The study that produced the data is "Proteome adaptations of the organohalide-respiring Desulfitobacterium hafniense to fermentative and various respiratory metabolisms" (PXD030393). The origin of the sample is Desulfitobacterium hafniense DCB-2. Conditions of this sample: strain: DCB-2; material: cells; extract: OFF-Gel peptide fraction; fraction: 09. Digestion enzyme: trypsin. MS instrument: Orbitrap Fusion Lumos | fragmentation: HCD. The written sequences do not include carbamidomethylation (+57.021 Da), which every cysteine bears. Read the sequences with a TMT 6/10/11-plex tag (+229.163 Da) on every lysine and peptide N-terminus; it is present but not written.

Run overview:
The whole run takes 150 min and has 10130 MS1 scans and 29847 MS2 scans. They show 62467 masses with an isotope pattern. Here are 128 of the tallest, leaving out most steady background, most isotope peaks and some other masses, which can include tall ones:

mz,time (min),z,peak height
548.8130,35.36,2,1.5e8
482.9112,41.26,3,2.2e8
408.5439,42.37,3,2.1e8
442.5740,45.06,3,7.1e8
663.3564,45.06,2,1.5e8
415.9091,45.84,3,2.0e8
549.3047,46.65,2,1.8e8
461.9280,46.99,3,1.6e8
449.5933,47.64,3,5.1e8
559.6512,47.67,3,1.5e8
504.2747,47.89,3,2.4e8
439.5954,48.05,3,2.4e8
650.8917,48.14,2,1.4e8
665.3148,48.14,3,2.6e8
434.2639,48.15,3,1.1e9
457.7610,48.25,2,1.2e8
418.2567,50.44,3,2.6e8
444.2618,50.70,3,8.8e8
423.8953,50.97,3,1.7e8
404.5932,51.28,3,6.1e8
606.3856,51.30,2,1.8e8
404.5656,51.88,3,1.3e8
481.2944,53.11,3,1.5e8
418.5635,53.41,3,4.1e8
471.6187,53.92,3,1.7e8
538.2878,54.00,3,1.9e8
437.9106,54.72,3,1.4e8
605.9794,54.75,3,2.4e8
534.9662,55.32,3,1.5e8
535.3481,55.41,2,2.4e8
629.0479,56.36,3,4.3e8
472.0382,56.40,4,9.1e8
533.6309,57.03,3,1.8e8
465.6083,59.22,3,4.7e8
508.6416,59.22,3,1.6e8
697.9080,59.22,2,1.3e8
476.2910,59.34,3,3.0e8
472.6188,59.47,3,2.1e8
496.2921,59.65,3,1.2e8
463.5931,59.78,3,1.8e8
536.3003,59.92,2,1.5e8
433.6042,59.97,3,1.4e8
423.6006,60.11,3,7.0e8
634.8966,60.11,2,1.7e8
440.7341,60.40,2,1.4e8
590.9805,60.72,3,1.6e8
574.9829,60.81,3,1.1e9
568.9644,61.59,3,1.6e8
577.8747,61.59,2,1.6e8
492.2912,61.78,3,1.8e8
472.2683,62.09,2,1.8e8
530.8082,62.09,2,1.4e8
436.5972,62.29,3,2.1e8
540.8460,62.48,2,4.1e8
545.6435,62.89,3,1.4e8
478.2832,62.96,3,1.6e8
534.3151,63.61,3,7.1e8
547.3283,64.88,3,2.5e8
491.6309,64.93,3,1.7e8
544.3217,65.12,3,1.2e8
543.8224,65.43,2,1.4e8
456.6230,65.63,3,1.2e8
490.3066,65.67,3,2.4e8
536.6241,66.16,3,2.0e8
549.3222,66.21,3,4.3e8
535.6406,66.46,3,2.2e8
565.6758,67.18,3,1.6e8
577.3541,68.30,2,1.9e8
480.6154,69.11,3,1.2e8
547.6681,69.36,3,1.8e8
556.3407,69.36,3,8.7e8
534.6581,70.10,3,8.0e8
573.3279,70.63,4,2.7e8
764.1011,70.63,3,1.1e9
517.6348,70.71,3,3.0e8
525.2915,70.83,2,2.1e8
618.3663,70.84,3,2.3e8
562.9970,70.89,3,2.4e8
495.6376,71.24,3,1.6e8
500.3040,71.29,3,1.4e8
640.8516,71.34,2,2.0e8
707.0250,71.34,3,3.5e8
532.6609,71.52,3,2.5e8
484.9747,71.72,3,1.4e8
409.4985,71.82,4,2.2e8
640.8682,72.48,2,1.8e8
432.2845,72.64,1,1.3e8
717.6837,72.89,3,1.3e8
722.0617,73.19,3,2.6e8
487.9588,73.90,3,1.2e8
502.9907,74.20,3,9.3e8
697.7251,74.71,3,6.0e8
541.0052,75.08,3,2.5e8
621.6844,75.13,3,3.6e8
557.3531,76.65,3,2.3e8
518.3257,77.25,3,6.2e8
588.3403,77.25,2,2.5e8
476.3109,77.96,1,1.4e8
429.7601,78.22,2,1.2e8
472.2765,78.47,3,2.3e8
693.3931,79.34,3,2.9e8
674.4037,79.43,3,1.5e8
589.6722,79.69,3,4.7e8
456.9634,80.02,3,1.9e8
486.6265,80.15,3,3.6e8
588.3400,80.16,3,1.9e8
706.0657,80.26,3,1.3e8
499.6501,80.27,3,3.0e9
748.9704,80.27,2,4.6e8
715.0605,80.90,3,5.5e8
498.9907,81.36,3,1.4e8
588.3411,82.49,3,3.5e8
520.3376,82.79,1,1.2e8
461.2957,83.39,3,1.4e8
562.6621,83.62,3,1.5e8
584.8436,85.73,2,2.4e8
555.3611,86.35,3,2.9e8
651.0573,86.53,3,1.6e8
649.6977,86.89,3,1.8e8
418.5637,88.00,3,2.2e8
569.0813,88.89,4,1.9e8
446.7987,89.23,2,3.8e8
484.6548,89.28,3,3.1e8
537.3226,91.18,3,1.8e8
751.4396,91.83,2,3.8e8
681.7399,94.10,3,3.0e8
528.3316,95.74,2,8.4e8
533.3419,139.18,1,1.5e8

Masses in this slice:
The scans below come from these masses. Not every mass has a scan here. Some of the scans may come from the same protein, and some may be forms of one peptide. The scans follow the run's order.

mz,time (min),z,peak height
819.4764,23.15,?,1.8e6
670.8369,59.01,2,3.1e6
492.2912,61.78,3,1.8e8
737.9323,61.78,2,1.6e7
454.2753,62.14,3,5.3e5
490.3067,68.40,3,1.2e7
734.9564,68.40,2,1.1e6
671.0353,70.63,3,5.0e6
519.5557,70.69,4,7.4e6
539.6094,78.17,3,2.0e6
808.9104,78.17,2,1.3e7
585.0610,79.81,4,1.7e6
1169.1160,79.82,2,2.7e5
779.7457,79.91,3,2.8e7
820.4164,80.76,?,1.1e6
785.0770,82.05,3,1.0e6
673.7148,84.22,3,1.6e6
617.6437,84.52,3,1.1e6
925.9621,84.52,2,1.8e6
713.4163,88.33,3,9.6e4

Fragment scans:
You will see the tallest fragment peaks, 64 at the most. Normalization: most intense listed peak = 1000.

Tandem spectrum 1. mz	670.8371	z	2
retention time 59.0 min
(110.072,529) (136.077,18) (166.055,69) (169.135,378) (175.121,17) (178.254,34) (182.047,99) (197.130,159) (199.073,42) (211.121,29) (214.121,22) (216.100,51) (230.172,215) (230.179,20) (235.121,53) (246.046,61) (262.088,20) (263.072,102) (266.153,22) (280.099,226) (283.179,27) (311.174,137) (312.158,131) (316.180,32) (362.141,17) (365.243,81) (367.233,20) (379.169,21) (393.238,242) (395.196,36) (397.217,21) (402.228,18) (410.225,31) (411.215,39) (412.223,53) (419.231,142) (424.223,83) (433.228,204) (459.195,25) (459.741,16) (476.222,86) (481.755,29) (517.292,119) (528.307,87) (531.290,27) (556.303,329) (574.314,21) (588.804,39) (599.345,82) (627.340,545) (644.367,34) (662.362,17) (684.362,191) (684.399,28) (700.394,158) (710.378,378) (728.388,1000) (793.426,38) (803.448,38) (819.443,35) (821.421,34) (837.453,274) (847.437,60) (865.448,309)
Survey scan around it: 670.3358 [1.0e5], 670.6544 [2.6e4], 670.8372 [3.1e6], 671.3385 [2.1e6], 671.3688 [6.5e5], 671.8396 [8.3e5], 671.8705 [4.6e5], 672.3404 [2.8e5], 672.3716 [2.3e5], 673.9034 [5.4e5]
Putative peptide: YYATHPVNM(ox)
Certainty: 99%
Alternatives: none close
Source protein: Alanine--glyoxylate transaminase (Dhaf_4850, B8G0A9)
Annotated peaks:
  110.072 Imm-H
  136.077 Imm-Y
  166.055 y1
  169.135 internal PV-CO
  197.130 internal PV
  214.121 internal VN
  216.100 y2-CH4SO
  230.172 cleaved tag
  235.121 internal HP
  262.088 y2-H2O
  263.072 y2-NH3
  280.099 y2
  311.174 internal PVN
  362.141 y3-NH3
  365.243 a1
  379.169 y3
  393.238 b1
  412.223 y4-CH4SO
  424.223 b5-H2O++
  433.228 b5++
  459.195 y4-NH3
  476.222 y4
  481.755 b6++
  528.307 a2
  531.290 b7++
  556.303 b2
  599.345 a3
  627.340 b3
  700.394 a4
  710.378 b4-H2O
  728.388 b4
  837.453 a5
  847.437 b5-H2O
  865.448 b5

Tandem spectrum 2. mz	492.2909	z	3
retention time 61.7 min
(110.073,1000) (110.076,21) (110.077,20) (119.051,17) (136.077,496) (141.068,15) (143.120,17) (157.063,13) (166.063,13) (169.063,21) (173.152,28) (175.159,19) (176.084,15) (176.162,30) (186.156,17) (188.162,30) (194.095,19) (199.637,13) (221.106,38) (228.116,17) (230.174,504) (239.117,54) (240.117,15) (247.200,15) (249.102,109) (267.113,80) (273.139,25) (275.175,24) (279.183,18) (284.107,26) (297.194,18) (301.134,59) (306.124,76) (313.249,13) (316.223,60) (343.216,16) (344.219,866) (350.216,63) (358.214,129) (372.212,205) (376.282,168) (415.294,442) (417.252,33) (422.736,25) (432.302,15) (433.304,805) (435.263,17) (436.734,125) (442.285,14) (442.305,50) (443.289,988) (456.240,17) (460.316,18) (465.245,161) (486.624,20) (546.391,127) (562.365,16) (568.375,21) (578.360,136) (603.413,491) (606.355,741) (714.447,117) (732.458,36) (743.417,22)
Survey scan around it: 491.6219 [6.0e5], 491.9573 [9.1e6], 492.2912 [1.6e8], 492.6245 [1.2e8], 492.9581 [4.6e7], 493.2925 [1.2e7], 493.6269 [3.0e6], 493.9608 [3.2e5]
Putative peptide: NVYHEGLGK
Certainty: 99%
Alternatives: none close
Source protein: Alanine--glyoxylate transaminase (Dhaf_4850, B8G0A9)
Annotated peaks:
  110.073 Imm-H
  136.077 Imm-Y
  230.174 cleaved tag
  239.117 internal HE-CO
  249.102 internal HE-H2O
  267.113 internal HE
  273.139 internal YH-CO
  301.134 internal YH
  316.223 a1
  344.219 b1
  372.212 b4++
  376.282 y1
  415.294 a2
  433.304 y2
  435.263 y6++
  436.734 b5++
  443.289 b2
  456.240 b6-H2O++
  465.245 b6++
  546.391 y3
  578.360 a3
  603.413 y4
  606.355 b3
  714.447 y5-H2O
  732.458 y5
  743.417 b4

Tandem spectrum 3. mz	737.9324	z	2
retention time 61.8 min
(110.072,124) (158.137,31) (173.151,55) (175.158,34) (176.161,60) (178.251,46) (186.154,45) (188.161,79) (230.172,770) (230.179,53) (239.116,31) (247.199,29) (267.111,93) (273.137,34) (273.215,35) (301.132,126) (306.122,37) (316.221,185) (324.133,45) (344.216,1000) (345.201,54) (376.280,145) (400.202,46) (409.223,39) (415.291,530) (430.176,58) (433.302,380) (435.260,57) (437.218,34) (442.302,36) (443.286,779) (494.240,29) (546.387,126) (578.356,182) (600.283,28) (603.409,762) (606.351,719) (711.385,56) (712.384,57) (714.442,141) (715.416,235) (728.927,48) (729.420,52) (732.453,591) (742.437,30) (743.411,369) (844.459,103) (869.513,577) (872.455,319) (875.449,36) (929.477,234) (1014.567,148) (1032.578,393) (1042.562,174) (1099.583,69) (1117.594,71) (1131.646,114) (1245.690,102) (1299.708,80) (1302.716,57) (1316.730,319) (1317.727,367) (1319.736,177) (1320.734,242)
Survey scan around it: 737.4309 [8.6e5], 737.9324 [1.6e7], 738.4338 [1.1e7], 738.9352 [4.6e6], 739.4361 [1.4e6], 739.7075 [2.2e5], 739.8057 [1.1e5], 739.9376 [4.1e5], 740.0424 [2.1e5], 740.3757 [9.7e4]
Same neutral mass as scan 2, at another charge and at about the same time. Recurring here: that scan's b3, b4, y1, y2, y3, y4, y5 and y6++.
Putative peptide: NVYHEGLGK
Certainty: 99%
Alternatives: none close
Source protein: Alanine--glyoxylate transaminase (Dhaf_4850, B8G0A9)
Annotated peaks:
  110.072 Imm-H
  230.172 cleaved tag
  239.116 internal HE-CO
  267.111 internal HE
  273.137 internal YH-CO
  301.132 internal YH
  306.122 internal HEG-H2O
  316.221 a1
  324.133 internal HEG
  344.216 b1
  376.280 y1
  400.202 internal VYH
  415.291 a2
  430.176 internal YHE
  433.302 y2
  435.260 y6++
  437.218 internal HEGL
  443.286 b2
  546.387 y3
  578.356 a3
  603.409 y4
  606.351 b3
  714.442 y5-H2O
  715.416 a4
  728.927 parent-H2O++
  729.420 parent-NH3++
  732.453 y5
  743.411 b4
  844.459 a5
  869.513 y6
  872.455 b5
  929.477 b6
  1014.567 y7-H2O
  1032.578 y7
  1042.562 b7
  1099.583 b8
  1131.646 y8

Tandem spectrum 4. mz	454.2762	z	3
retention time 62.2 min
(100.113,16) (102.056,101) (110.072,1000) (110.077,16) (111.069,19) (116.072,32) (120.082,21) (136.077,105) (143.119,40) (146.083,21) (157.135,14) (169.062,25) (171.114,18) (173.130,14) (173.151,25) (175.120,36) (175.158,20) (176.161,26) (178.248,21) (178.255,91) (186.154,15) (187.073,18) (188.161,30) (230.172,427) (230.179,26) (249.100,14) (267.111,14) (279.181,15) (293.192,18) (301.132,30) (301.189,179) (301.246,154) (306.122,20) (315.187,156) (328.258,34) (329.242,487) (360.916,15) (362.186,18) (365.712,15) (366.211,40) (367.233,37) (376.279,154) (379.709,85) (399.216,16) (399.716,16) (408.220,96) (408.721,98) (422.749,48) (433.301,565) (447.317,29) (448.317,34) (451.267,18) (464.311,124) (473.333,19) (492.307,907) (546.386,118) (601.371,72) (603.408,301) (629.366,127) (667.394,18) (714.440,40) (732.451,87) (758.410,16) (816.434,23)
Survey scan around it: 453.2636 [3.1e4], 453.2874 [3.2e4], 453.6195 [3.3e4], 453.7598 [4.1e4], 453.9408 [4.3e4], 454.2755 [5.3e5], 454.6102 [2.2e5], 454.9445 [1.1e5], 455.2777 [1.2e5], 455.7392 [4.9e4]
Against scan 3, the neutral mass is about 114.04 Da lighter. Shared peaks include scan 3's y1, y2, y3, y4 and y5. Moved by the same mass: scan 3's b2 to 329.242 (b1 here), b3 to 492.307 (b2 here), b4 to 629.366 (b3 here), b5 to 758.410 (b4 here).
Putative peptide: VYHEGLGK
Certainty: 99%
Alternatives: none close
Source protein: Alanine--glyoxylate transaminase (Dhaf_4850, B8G0A9)
Annotated peaks:
  102.056 Imm-E
  110.072 Imm-H
  136.077 Imm-Y
  143.119 internal GL-CO
  169.062 internal EG-H2O
  171.114 internal GL
  187.073 internal EG
  230.172 cleaved tag
  249.100 internal HE-H2O
  267.111 internal HE
  301.132 internal YH
  301.246 a1
  315.187 b3++
  329.242 b1
  376.279 y1
  379.709 b4++
  399.216 b5-H2O++
  408.220 b5++
  408.721 b5++ 13C
  433.301 y2
  464.311 a2
  492.307 b2
  546.386 y3
  601.371 a3
  603.408 y4
  629.366 b3
  714.440 y5-H2O
  732.451 y5
  758.410 b4

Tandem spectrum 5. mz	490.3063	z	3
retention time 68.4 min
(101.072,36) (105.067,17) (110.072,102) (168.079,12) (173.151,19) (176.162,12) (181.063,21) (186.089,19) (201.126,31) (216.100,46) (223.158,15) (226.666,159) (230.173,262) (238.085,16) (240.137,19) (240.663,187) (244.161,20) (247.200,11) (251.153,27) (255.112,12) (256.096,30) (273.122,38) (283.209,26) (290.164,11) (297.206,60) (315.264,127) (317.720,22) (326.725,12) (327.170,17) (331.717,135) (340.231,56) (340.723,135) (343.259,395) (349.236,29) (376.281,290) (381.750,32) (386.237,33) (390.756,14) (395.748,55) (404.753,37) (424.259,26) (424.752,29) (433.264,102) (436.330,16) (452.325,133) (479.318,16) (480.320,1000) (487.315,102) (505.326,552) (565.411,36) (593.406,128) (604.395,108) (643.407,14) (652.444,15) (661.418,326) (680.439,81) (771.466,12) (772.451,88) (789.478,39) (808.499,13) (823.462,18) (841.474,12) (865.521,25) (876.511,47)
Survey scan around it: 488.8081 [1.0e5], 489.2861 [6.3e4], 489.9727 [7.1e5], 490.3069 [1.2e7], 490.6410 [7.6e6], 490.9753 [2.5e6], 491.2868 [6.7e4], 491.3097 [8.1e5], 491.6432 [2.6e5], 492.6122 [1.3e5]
Putative peptide: IHLSQGVEK
Certainty: 99%
Alternatives: none close
Source protein: Phospho-2-dehydro-3-deoxyheptonate aldolase (Dhaf_3394, B8FPI0)
Annotated peaks:
  101.072 Imm-Q
  110.072 Imm-H
  186.089 internal QG
  201.126 internal LS
  216.100 internal SQ
  223.158 internal HL-CO
  230.173 cleaved tag
  240.663 b2++
  244.161 y2-H2O++
  251.153 internal HL
  255.112 internal SQG-H2O
  273.122 internal SQG
  297.206 b3++
  315.264 a1
  331.717 b4-H2O++
  340.723 b4++
  343.259 b1
  376.281 y1
  386.237 y5-H2O++
  395.748 b5-H2O++
  404.753 b5++
  424.259 b6-H2O++
  424.752 b6-NH3++
  433.264 b6++
  452.325 a2
  480.320 b2
  487.315 y2-H2O
  505.326 y2
  565.411 a3
  593.406 b3
  604.395 y3
  643.407 y4-H2O
  652.444 a4
  661.418 y4
  680.439 b4
  771.466 y5-H2O
  772.451 y5-NH3
  789.478 y5
  808.499 b5
  865.521 b6
  876.511 y6

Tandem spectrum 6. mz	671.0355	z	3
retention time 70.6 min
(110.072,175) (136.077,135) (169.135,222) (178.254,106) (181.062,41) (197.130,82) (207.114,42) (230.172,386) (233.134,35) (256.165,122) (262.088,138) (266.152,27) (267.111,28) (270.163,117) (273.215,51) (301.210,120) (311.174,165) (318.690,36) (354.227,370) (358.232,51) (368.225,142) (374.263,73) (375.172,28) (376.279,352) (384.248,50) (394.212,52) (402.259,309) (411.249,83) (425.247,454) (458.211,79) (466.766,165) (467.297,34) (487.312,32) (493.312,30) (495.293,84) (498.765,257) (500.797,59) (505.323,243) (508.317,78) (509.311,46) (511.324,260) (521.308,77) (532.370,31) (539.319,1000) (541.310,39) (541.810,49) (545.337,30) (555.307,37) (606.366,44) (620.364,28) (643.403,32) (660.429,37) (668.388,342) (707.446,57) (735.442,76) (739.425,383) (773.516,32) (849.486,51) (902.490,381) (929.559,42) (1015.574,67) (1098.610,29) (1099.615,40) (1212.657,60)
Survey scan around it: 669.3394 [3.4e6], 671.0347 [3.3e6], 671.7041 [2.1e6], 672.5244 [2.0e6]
Putative peptide: ATHPVNM(ox)IYAYEK
Certainty: 99%
Alternatives: none close
Source protein: Alanine--glyoxylate transaminase (Dhaf_4850, B8G0A9)
Annotated peaks:
  110.072 Imm-H
  136.077 Imm-Y
  169.135 internal PV-CO
  197.130 internal PV
  230.172 cleaved tag
  262.088 internal NM(ox)
  270.163 b3++
  273.215 a1
  301.210 b1
  311.174 internal PVN
  318.690 b4++
  368.225 b5++
  374.263 a2
  375.172 internal NM(ox)I
  376.279 y1
  384.248 b2-H2O
  402.259 b2
  425.247 b6++
  458.211 internal PVNM(ox)
  487.312 y2-H2O
  498.765 b7++
  505.323 y2
  511.324 a3
  521.308 b3-H2O
  539.319 b3
  555.307 b8++
  668.388 y3
  707.446 a5
  735.442 b5
  739.425 y4
  849.486 b6
  902.490 y5
  1015.574 y6
  1098.610 y7-CH4SO
  1212.657 y8-CH4SO

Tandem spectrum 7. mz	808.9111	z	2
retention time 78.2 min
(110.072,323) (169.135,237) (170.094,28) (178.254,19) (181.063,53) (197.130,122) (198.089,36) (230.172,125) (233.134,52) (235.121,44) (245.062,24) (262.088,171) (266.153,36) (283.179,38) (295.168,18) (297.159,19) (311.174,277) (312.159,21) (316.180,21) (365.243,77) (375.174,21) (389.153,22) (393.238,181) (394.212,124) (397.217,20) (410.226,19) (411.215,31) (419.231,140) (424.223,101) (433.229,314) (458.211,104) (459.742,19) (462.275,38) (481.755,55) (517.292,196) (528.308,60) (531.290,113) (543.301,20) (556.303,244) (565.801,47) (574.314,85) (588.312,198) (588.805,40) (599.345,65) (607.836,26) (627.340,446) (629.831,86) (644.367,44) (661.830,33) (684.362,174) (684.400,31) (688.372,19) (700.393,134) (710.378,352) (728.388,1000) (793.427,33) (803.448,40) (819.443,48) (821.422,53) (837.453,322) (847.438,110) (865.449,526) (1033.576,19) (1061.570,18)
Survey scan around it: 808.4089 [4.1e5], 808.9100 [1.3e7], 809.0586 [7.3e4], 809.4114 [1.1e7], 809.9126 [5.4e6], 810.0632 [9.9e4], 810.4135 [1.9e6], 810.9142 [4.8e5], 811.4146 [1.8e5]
Relative to scan 1, the neutral mass is about 276.15 Da heavier. Shared peaks include scan 1's b1, b2, b3, b4, b5, b5++, b6++ and b7++.
Putative peptide: YYATHPVNM(ox)IY
Certainty: 99%
Alternatives: none close
Source protein: Alanine--glyoxylate transaminase (Dhaf_4850, B8G0A9)
Annotated peaks:
  110.072 Imm-H
  169.135 internal PV-CO
  197.130 internal PV
  230.172 cleaved tag
  235.121 internal HP
  262.088 internal NM(ox)
  295.168 y2
  311.174 internal PVN
  365.243 a1
  375.174 internal NM(ox)I
  393.238 b1
  424.223 b5-H2O++
  433.229 b5++
  458.211 internal PVNM(ox)
  481.755 b6++
  528.308 a2
  531.290 b7++
  556.303 b2
  588.312 b8++
  599.345 a3
  627.340 b3
  661.830 b9++
  688.372 y6-CH4SO
  700.393 a4
  710.378 b4-H2O
  728.388 b4
  837.453 a5
  847.438 b5-H2O
  865.449 b5
  1033.576 a7
  1061.570 b7

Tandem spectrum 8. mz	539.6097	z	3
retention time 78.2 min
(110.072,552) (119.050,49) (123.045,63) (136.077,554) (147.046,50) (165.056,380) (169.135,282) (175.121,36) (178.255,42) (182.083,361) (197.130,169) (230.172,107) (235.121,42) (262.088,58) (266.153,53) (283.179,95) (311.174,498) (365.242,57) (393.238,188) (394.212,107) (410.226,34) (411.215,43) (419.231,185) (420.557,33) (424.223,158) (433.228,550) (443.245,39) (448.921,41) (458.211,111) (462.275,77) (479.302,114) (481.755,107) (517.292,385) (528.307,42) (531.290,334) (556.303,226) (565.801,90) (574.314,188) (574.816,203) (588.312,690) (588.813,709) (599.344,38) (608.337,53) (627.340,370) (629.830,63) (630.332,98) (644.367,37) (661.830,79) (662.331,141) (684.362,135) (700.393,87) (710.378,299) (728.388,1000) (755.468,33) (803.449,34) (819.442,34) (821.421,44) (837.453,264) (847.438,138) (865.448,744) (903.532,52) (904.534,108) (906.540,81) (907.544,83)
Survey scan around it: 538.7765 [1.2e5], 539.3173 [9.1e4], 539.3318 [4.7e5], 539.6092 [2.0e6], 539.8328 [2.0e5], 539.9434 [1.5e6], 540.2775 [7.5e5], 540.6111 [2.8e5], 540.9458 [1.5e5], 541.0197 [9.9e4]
The same neutral mass as scan 7, in a different charge state and at about the same time. Recurring here: that scan's b3, b4, b5, b5++, b6++, b7++, b8++ and b9++.
Putative peptide: YYATHPVNM(ox)IY
Certainty: 99%
Alternatives: none close
Source protein: Alanine--glyoxylate transaminase (Dhaf_4850, B8G0A9)
Annotated peaks:
  110.072 Imm-H
  136.077 Imm-Y
  169.135 internal PV-CO
  182.083 y1
  197.130 internal PV
  230.172 cleaved tag
  235.121 internal HP
  262.088 internal NM(ox)
  311.174 internal PVN
  365.242 a1
  393.238 b1
  424.223 b5-H2O++
  433.228 b5++
  458.211 internal PVNM(ox)
  481.755 b6++
  528.307 a2
  531.290 b7++
  556.303 b2
  588.312 b8++
  588.813 b8++ 13C
  599.344 a3
  627.340 b3
  661.830 b9++
  700.393 a4
  710.378 b4-H2O
  728.388 b4
  837.453 a5
  847.438 b5-H2O
  865.448 b5

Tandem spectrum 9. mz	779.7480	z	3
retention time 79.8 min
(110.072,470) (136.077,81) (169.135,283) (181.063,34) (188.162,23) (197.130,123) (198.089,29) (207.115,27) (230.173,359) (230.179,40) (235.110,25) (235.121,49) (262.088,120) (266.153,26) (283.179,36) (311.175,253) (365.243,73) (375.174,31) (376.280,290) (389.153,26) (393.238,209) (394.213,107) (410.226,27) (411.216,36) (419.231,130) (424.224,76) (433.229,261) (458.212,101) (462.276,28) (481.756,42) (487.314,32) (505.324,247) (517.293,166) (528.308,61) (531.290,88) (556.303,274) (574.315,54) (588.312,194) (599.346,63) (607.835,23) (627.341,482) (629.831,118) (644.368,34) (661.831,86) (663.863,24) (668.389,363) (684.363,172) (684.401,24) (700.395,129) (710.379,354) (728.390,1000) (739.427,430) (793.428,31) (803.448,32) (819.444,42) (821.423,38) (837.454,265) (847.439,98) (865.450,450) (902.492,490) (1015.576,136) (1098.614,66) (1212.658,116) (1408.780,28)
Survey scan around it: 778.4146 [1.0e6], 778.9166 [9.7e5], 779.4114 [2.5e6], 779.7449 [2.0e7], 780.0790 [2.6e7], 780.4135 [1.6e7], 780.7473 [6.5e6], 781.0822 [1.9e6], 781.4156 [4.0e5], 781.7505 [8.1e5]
Against scan 6, the neutral mass is about 326.14 Da heavier. Shared peaks include that scan's y1, y2, y3, y4, y5 and y6. Shifted by that mass, divided by the ion's charge: that scan's b1 to 627.341 (b3 here), b2 to 728.390 (b4 here), b3 to 865.450 (b5 here), b3++ to 433.229 (b5++ here), b4++ to 481.756 (b6++ here).
Putative peptide: YYATHPVNM(ox)IYAYEK
Certainty: 99%
Alternatives: none close
Source protein: Alanine--glyoxylate transaminase (Dhaf_4850, B8G0A9)
Annotated peaks:
  110.072 Imm-H
  136.077 Imm-Y
  169.135 internal PV-CO
  197.130 internal PV
  207.115 internal YA-CO
  230.173 cleaved tag
  235.110 internal YA
  235.121 internal HP
  262.088 internal NM(ox)
  311.175 internal PVN
  365.243 a1
  375.174 internal NM(ox)I
  376.280 y1
  393.238 b1
  424.224 b5-H2O++
  433.229 b5++
  458.212 internal PVNM(ox)
  481.756 b6++
  487.314 y2-H2O
  505.324 y2
  528.308 a2
  531.290 b7++
  556.303 b2
  588.312 b8++
  599.346 a3
  627.341 b3
  629.831 y8-H2O++
  661.831 b9++
  668.389 y3
  700.395 a4
  710.379 b4-H2O
  728.390 b4
  739.427 y4
  837.454 a5
  847.439 b5-H2O
  865.450 b5
  902.492 y5
  1015.576 y6
  1098.614 y7-CH4SO
  1212.658 y8-CH4SO
  1408.780 y10-CH4SO

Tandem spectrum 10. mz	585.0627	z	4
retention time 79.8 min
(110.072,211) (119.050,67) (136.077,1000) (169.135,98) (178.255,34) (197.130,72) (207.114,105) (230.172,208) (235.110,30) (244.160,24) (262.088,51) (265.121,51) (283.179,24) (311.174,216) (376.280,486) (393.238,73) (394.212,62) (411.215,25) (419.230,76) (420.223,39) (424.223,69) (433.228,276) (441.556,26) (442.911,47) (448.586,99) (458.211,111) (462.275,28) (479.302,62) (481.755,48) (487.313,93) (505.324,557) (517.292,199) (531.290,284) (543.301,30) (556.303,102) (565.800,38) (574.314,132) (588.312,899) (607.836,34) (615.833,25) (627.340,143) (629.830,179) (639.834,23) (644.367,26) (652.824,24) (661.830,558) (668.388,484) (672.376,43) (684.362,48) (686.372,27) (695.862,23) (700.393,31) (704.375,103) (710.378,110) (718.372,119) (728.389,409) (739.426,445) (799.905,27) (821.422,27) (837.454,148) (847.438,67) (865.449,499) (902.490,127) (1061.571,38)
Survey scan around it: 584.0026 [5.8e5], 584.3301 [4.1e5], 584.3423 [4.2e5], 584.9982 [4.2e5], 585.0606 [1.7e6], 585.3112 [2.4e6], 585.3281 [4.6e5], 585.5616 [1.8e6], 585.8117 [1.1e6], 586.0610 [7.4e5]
The same neutral mass as scan 9, in a different charge state and at about the same time. Recurring here: that scan's b7++, b8++, b9++, y1, y2, y3, y4 and y5.
Putative peptide: YYATHPVNM(ox)IYAYEK
Certainty: 99%
Alternatives: none close
Source protein: Alanine--glyoxylate transaminase (Dhaf_4850, B8G0A9)
Annotated peaks:
  110.072 Imm-H
  136.077 Imm-Y
  169.135 internal PV-CO
  197.130 internal PV
  207.114 internal YA-CO
  230.172 cleaved tag
  235.110 internal YA
  244.160 y2-H2O++
  262.088 internal NM(ox)
  311.174 internal PVN
  376.280 y1
  393.238 b1
  424.223 b5-H2O++
  433.228 b5++
  458.211 internal PVNM(ox)
  481.755 b6++
  487.313 y2-H2O
  505.324 y2
  531.290 b7++
  556.303 b2
  588.312 b8++
  627.340 b3
  629.830 y8-H2O++
  652.824 b9-H2O++
  661.830 b9++
  668.388 y3
  700.393 a4
  710.378 b4-H2O
  718.372 b10++
  728.389 b4
  739.426 y4
  799.905 b11++
  837.454 a5
  847.438 b5-H2O
  865.449 b5
  902.490 y5
  1061.571 b7

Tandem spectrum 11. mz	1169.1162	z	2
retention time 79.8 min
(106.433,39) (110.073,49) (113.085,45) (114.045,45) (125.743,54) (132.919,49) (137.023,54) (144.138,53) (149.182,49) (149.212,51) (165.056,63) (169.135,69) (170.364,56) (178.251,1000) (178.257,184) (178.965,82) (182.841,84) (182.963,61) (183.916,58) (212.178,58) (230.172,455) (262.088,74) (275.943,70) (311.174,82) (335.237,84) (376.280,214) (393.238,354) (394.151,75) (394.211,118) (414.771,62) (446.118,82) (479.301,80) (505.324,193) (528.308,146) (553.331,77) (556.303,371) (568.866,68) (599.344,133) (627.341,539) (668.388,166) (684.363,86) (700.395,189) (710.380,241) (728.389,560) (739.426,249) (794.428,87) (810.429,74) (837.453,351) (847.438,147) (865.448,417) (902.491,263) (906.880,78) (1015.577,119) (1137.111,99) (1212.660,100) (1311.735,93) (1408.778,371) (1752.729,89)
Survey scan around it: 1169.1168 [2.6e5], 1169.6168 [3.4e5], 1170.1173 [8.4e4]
Same neutral mass as scan 10, in a different charge state and at about the same time. Recurring here: that scan's b3, b4, b5, y1, y2, y3, y4 and y5.
Putative peptide: YYATHPVNM(ox)IYAYEK
Certainty: 99%
Alternatives: none close
Source protein: Alanine--glyoxylate transaminase (Dhaf_4850, B8G0A9)
Annotated peaks:
  110.073 Imm-H
  230.172 cleaved tag
  262.088 internal NM(ox)
  311.174 internal PVN
  376.280 y1
  393.238 b1
  505.324 y2
  528.308 a2
  556.303 b2
  599.344 a3
  627.341 b3
  668.388 y3
  700.395 a4
  710.380 b4-H2O
  728.389 b4
  739.426 y4
  837.453 a5
  847.438 b5-H2O
  865.448 b5
  902.491 y5
  1015.577 y6
  1137.111 parent-CH4SO++
  1212.660 y8-CH4SO
  1311.735 y9-CH4SO
  1408.778 y10-CH4SO

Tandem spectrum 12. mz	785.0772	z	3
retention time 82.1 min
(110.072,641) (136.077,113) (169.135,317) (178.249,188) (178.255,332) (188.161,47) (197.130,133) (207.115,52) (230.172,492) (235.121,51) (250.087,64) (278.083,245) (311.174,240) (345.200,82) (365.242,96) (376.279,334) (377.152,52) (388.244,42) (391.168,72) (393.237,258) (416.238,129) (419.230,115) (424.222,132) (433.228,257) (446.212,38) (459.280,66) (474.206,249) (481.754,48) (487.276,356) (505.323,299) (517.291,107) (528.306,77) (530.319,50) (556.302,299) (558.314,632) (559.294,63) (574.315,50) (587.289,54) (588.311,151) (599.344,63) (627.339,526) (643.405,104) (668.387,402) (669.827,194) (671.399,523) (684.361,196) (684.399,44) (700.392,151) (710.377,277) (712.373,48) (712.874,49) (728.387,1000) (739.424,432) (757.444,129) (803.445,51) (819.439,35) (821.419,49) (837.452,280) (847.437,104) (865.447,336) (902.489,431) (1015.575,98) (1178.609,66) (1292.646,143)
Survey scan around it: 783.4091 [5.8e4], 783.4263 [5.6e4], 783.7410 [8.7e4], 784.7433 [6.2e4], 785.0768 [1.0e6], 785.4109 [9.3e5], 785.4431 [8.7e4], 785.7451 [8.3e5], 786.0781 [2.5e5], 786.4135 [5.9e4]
Relative to scan 9, the neutral mass is about 15.99 Da heavier. Recurring here: that scan's b6++, b8++, y1, y2, y3, y4, y5 and y6. Shifted by that mass, divided by the ion's charge: scan 9's b9++ to 669.827.
Putative peptide: YYATHPVNM(diox)IYAYEK
Certainty: 90%
Alternatives: none close
Source protein: Alanine--glyoxylate transaminase (Dhaf_4850, B8G0A9)
Annotated peaks:
  110.072 Imm-H
  136.077 Imm-Y
  169.135 internal PV-CO
  197.130 internal PV
  230.172 cleaved tag
  235.121 internal HP
  250.087 internal NM(diox)-CO
  278.083 internal NM(diox)
  311.174 internal PVN
  365.242 a1
  376.279 y1
  377.152 internal VNM(diox)
  391.168 internal NM(diox)I
  393.237 b1
  424.222 b5-H2O++
  433.228 b5++
  474.206 internal PVNM(diox)
  481.754 b6++
  505.323 y2
  528.306 a2
  556.302 b2
  587.289 internal PVNM(diox)I
  588.311 b8++
  599.344 a3
  627.339 b3
  668.387 y3
  669.827 b9++
  700.392 a4
  710.377 b4-H2O
  728.387 b4
  739.424 y4
  837.452 a5
  847.437 b5-H2O
  865.447 b5
  902.489 y5
  1015.575 y6
  1178.609 y7
  1292.646 y8

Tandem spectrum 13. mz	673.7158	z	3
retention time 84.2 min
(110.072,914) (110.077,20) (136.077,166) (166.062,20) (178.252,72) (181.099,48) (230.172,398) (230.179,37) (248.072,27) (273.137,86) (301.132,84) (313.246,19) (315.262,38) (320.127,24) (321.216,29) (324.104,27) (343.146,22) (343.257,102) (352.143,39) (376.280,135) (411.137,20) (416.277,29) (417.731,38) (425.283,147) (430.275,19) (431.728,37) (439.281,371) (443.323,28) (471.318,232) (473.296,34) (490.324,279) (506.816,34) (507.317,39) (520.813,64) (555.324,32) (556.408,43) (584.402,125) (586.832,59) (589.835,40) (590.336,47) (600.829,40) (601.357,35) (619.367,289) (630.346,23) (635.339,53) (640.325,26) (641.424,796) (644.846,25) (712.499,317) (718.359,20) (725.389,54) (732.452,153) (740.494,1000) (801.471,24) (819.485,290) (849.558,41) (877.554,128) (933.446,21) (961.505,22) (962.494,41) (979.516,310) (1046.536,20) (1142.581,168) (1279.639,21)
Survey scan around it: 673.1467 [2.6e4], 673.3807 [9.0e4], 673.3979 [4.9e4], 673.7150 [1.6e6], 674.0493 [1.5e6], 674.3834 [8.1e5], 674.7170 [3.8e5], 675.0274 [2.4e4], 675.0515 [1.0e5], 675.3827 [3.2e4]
Putative peptide: LQLGVHYCSLENK
Certainty: 99%
Alternatives: none close
Source protein: Radical SAM domain protein (Dhaf_2925, B8FYM5)
Annotated peaks:
  110.072 Imm-H
  136.077 Imm-Y
  230.172 cleaved tag
  248.072 internal CS
  273.137 internal HY-CO
  301.132 internal HY
  315.262 a1
  324.104 internal YC
  343.257 b1
  376.280 y1
  411.137 internal YCS
  430.275 b6-H2O++
  439.281 b6++
  443.323 a2
  471.318 b2
  473.296 y2-NH3
  490.324 y2
  520.813 b7++
  556.408 a3
  584.402 b3
  600.829 b8++
  601.357 y3-H2O
  619.367 y3
  635.339 b9-H2O++
  640.325 y8++
  641.424 b4
  712.499 a5
  732.452 y4
  740.494 b5
  801.471 y5-H2O
  819.485 y5
  849.558 a6
  877.554 b6
  961.505 y6-H2O
  962.494 y6-NH3
  979.516 y6
  1142.581 y7
  1279.639 y8
Likely co-fragmented peptide: FQYGHLITNPPYGER, charge 3, m/z 674.36; its peaks: y6 718.359, b4 725.389, y8 933.446, y9 1046.536

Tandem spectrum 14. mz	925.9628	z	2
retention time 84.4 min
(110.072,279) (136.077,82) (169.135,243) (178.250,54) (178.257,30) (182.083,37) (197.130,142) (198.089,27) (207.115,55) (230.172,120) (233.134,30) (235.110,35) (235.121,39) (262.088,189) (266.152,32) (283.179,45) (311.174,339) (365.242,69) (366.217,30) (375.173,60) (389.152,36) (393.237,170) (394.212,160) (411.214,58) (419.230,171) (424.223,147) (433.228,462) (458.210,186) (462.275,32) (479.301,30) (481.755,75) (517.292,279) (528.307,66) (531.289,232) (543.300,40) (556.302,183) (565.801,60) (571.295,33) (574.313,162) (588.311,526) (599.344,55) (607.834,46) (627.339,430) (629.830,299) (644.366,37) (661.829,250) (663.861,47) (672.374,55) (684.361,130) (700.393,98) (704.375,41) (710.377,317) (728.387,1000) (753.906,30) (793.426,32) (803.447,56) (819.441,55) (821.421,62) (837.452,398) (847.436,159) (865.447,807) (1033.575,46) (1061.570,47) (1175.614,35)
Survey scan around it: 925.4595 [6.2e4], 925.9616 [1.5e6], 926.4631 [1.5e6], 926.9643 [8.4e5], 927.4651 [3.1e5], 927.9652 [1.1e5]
Compared with scan 7, the neutral mass is about 234.10 Da heavier. Shared peaks include that scan's b3, b4, b5, b6++, b7, b7++, b8++ and b9++.
Putative peptide: YYATHPVNM(ox)IYAY
Certainty: 99%
Alternatives: none close
Source protein: Alanine--glyoxylate transaminase (Dhaf_4850, B8G0A9)
Annotated peaks:
  110.072 Imm-H
  136.077 Imm-Y
  169.135 internal PV-CO
  182.083 y1
  197.130 internal PV
  230.172 cleaved tag
  235.110 y2-H2O
  235.121 internal HP
  262.088 internal NM(ox)
  311.174 internal PVN
  365.242 a1
  375.173 internal NM(ox)I
  393.237 b1
  458.210 internal PVNM(ox)
  481.755 b6++
  528.307 a2
  531.289 b7++
  556.302 b2
  571.295 internal PVNM(ox)I
  588.311 b8++
  599.344 a3
  627.339 b3
  661.829 b9++
  700.393 a4
  710.377 b4-H2O
  728.387 b4
  837.452 a5
  847.436 b5-H2O
  865.447 b5
  1033.575 a7
  1061.570 b7
  1175.614 b8

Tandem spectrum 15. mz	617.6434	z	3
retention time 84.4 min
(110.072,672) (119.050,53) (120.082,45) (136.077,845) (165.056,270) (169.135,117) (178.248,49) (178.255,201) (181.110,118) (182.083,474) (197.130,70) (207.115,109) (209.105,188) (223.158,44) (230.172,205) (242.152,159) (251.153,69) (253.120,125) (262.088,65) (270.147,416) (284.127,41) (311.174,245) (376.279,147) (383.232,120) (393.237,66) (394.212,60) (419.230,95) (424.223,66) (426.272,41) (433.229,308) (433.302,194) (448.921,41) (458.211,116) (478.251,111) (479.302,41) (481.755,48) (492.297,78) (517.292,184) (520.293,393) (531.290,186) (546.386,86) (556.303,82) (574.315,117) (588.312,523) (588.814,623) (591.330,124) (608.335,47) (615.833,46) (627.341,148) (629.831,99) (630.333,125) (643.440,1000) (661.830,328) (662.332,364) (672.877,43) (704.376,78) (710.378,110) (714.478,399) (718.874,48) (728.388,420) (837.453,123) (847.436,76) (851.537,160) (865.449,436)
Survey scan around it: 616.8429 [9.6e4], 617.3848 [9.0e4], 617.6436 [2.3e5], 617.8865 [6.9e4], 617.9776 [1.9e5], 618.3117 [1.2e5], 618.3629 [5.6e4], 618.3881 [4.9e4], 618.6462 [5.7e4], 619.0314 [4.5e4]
The same neutral mass as scan 14, at another charge and at about the same time. Recurring here: that scan's b3, b4, b5, b6++, b7++, b8++, b9++ and y1.
Putative peptide: YYATHPVNM(ox)IYAY
Certainty: 99%
Alternatives: none close
Source protein: Alanine--glyoxylate transaminase (Dhaf_4850, B8G0A9)
Annotated peaks:
  110.072 Imm-H
  136.077 Imm-Y
  182.083 y1
  230.172 cleaved tag
  253.120 y2
  311.174 internal PVN
  393.237 b1
  424.223 b5-H2O++
  433.229 b5++
  458.211 internal PVNM(ox)
  481.755 b6++
  531.290 b7++
  556.303 b2
  588.312 b8++
  588.814 b8++ 13C
  627.341 b3
  661.830 b9++
  662.332 b9++ 13C
  710.378 b4-H2O
  728.388 b4
  837.453 a5
  847.436 b5-H2O
  865.449 b5

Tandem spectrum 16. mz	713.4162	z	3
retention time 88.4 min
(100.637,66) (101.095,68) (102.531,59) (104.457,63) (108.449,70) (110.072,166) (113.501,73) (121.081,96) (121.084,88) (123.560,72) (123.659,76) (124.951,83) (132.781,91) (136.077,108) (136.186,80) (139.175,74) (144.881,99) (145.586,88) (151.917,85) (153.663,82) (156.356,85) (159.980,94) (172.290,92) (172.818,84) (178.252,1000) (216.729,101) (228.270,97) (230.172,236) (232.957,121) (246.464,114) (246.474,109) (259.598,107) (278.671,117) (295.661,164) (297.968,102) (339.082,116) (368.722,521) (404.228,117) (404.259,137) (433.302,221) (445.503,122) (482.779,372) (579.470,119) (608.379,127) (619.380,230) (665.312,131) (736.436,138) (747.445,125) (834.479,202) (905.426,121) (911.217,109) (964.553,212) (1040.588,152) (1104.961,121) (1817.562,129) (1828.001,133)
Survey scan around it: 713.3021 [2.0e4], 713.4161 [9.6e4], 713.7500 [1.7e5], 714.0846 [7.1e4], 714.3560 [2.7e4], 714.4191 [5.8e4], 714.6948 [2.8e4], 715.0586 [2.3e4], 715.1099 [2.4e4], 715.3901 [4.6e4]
Putative peptide: AHGIQVEVLQSQWGK
Certainty: 99%
Alternatives: none close
Source protein: Alanine--glyoxylate transaminase (Dhaf_4850, B8G0A9)
Annotated peaks:
  110.072 Imm-H
  230.172 cleaved tag
  368.722 b5++
  433.302 y2
  482.779 b7++
  608.379 b4
  619.380 y3
  736.436 b5
  747.445 y4
  834.479 y5
  964.553 b7

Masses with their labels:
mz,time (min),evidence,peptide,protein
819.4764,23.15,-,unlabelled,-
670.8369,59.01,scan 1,YYATHPVNM(ox),Alanine--glyoxylate transaminase (B8G0A9)
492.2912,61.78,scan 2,NVYHEGLGK,Alanine--glyoxylate transaminase (B8G0A9)
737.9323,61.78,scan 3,NVYHEGLGK,Alanine--glyoxylate transaminase (B8G0A9)
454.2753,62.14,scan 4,VYHEGLGK,Alanine--glyoxylate transaminase (B8G0A9)
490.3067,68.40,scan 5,IHLSQGVEK,Phospho-2-dehydro-3-deoxyheptonate aldolase (B8FPI0)
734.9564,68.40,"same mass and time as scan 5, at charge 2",IHLSQGVEK,Phospho-2-dehydro-3-deoxyheptonate aldolase (B8FPI0)
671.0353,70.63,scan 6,ATHPVNM(ox)IYAYEK,Alanine--glyoxylate transaminase (B8G0A9)
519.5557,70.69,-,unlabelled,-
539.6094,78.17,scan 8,YYATHPVNM(ox)IY,Alanine--glyoxylate transaminase (B8G0A9)
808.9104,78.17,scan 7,YYATHPVNM(ox)IY,Alanine--glyoxylate transaminase (B8G0A9)
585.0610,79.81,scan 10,YYATHPVNM(ox)IYAYEK,Alanine--glyoxylate transaminase (B8G0A9)
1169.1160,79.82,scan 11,YYATHPVNM(ox)IYAYEK,Alanine--glyoxylate transaminase (B8G0A9)
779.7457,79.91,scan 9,YYATHPVNM(ox)IYAYEK,Alanine--glyoxylate transaminase (B8G0A9)
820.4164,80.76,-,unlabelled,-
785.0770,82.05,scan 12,YYATHPVNM(diox)IYAYEK,Alanine--glyoxylate transaminase (B8G0A9)
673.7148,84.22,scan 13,LQLGVHYCSLENK,Radical SAM domain protein (B8FYM5)
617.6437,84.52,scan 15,YYATHPVNM(ox)IYAY,Alanine--glyoxylate transaminase (B8G0A9)
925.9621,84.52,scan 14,YYATHPVNM(ox)IYAY,Alanine--glyoxylate transaminase (B8G0A9)
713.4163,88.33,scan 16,AHGIQVEVLQSQWGK,Alanine--glyoxylate transaminase (B8G0A9)

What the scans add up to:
- Scans 1, 2, 3, 4, 6, 7, 8, 9, 10, 11, 12, 14, 15 and 16: 8 peptides of Alanine--glyoxylate transaminase (Dhaf_4850, B8G0A9). These scans cover residues 99-113, 243-257 and 382-390 of its 390 residues.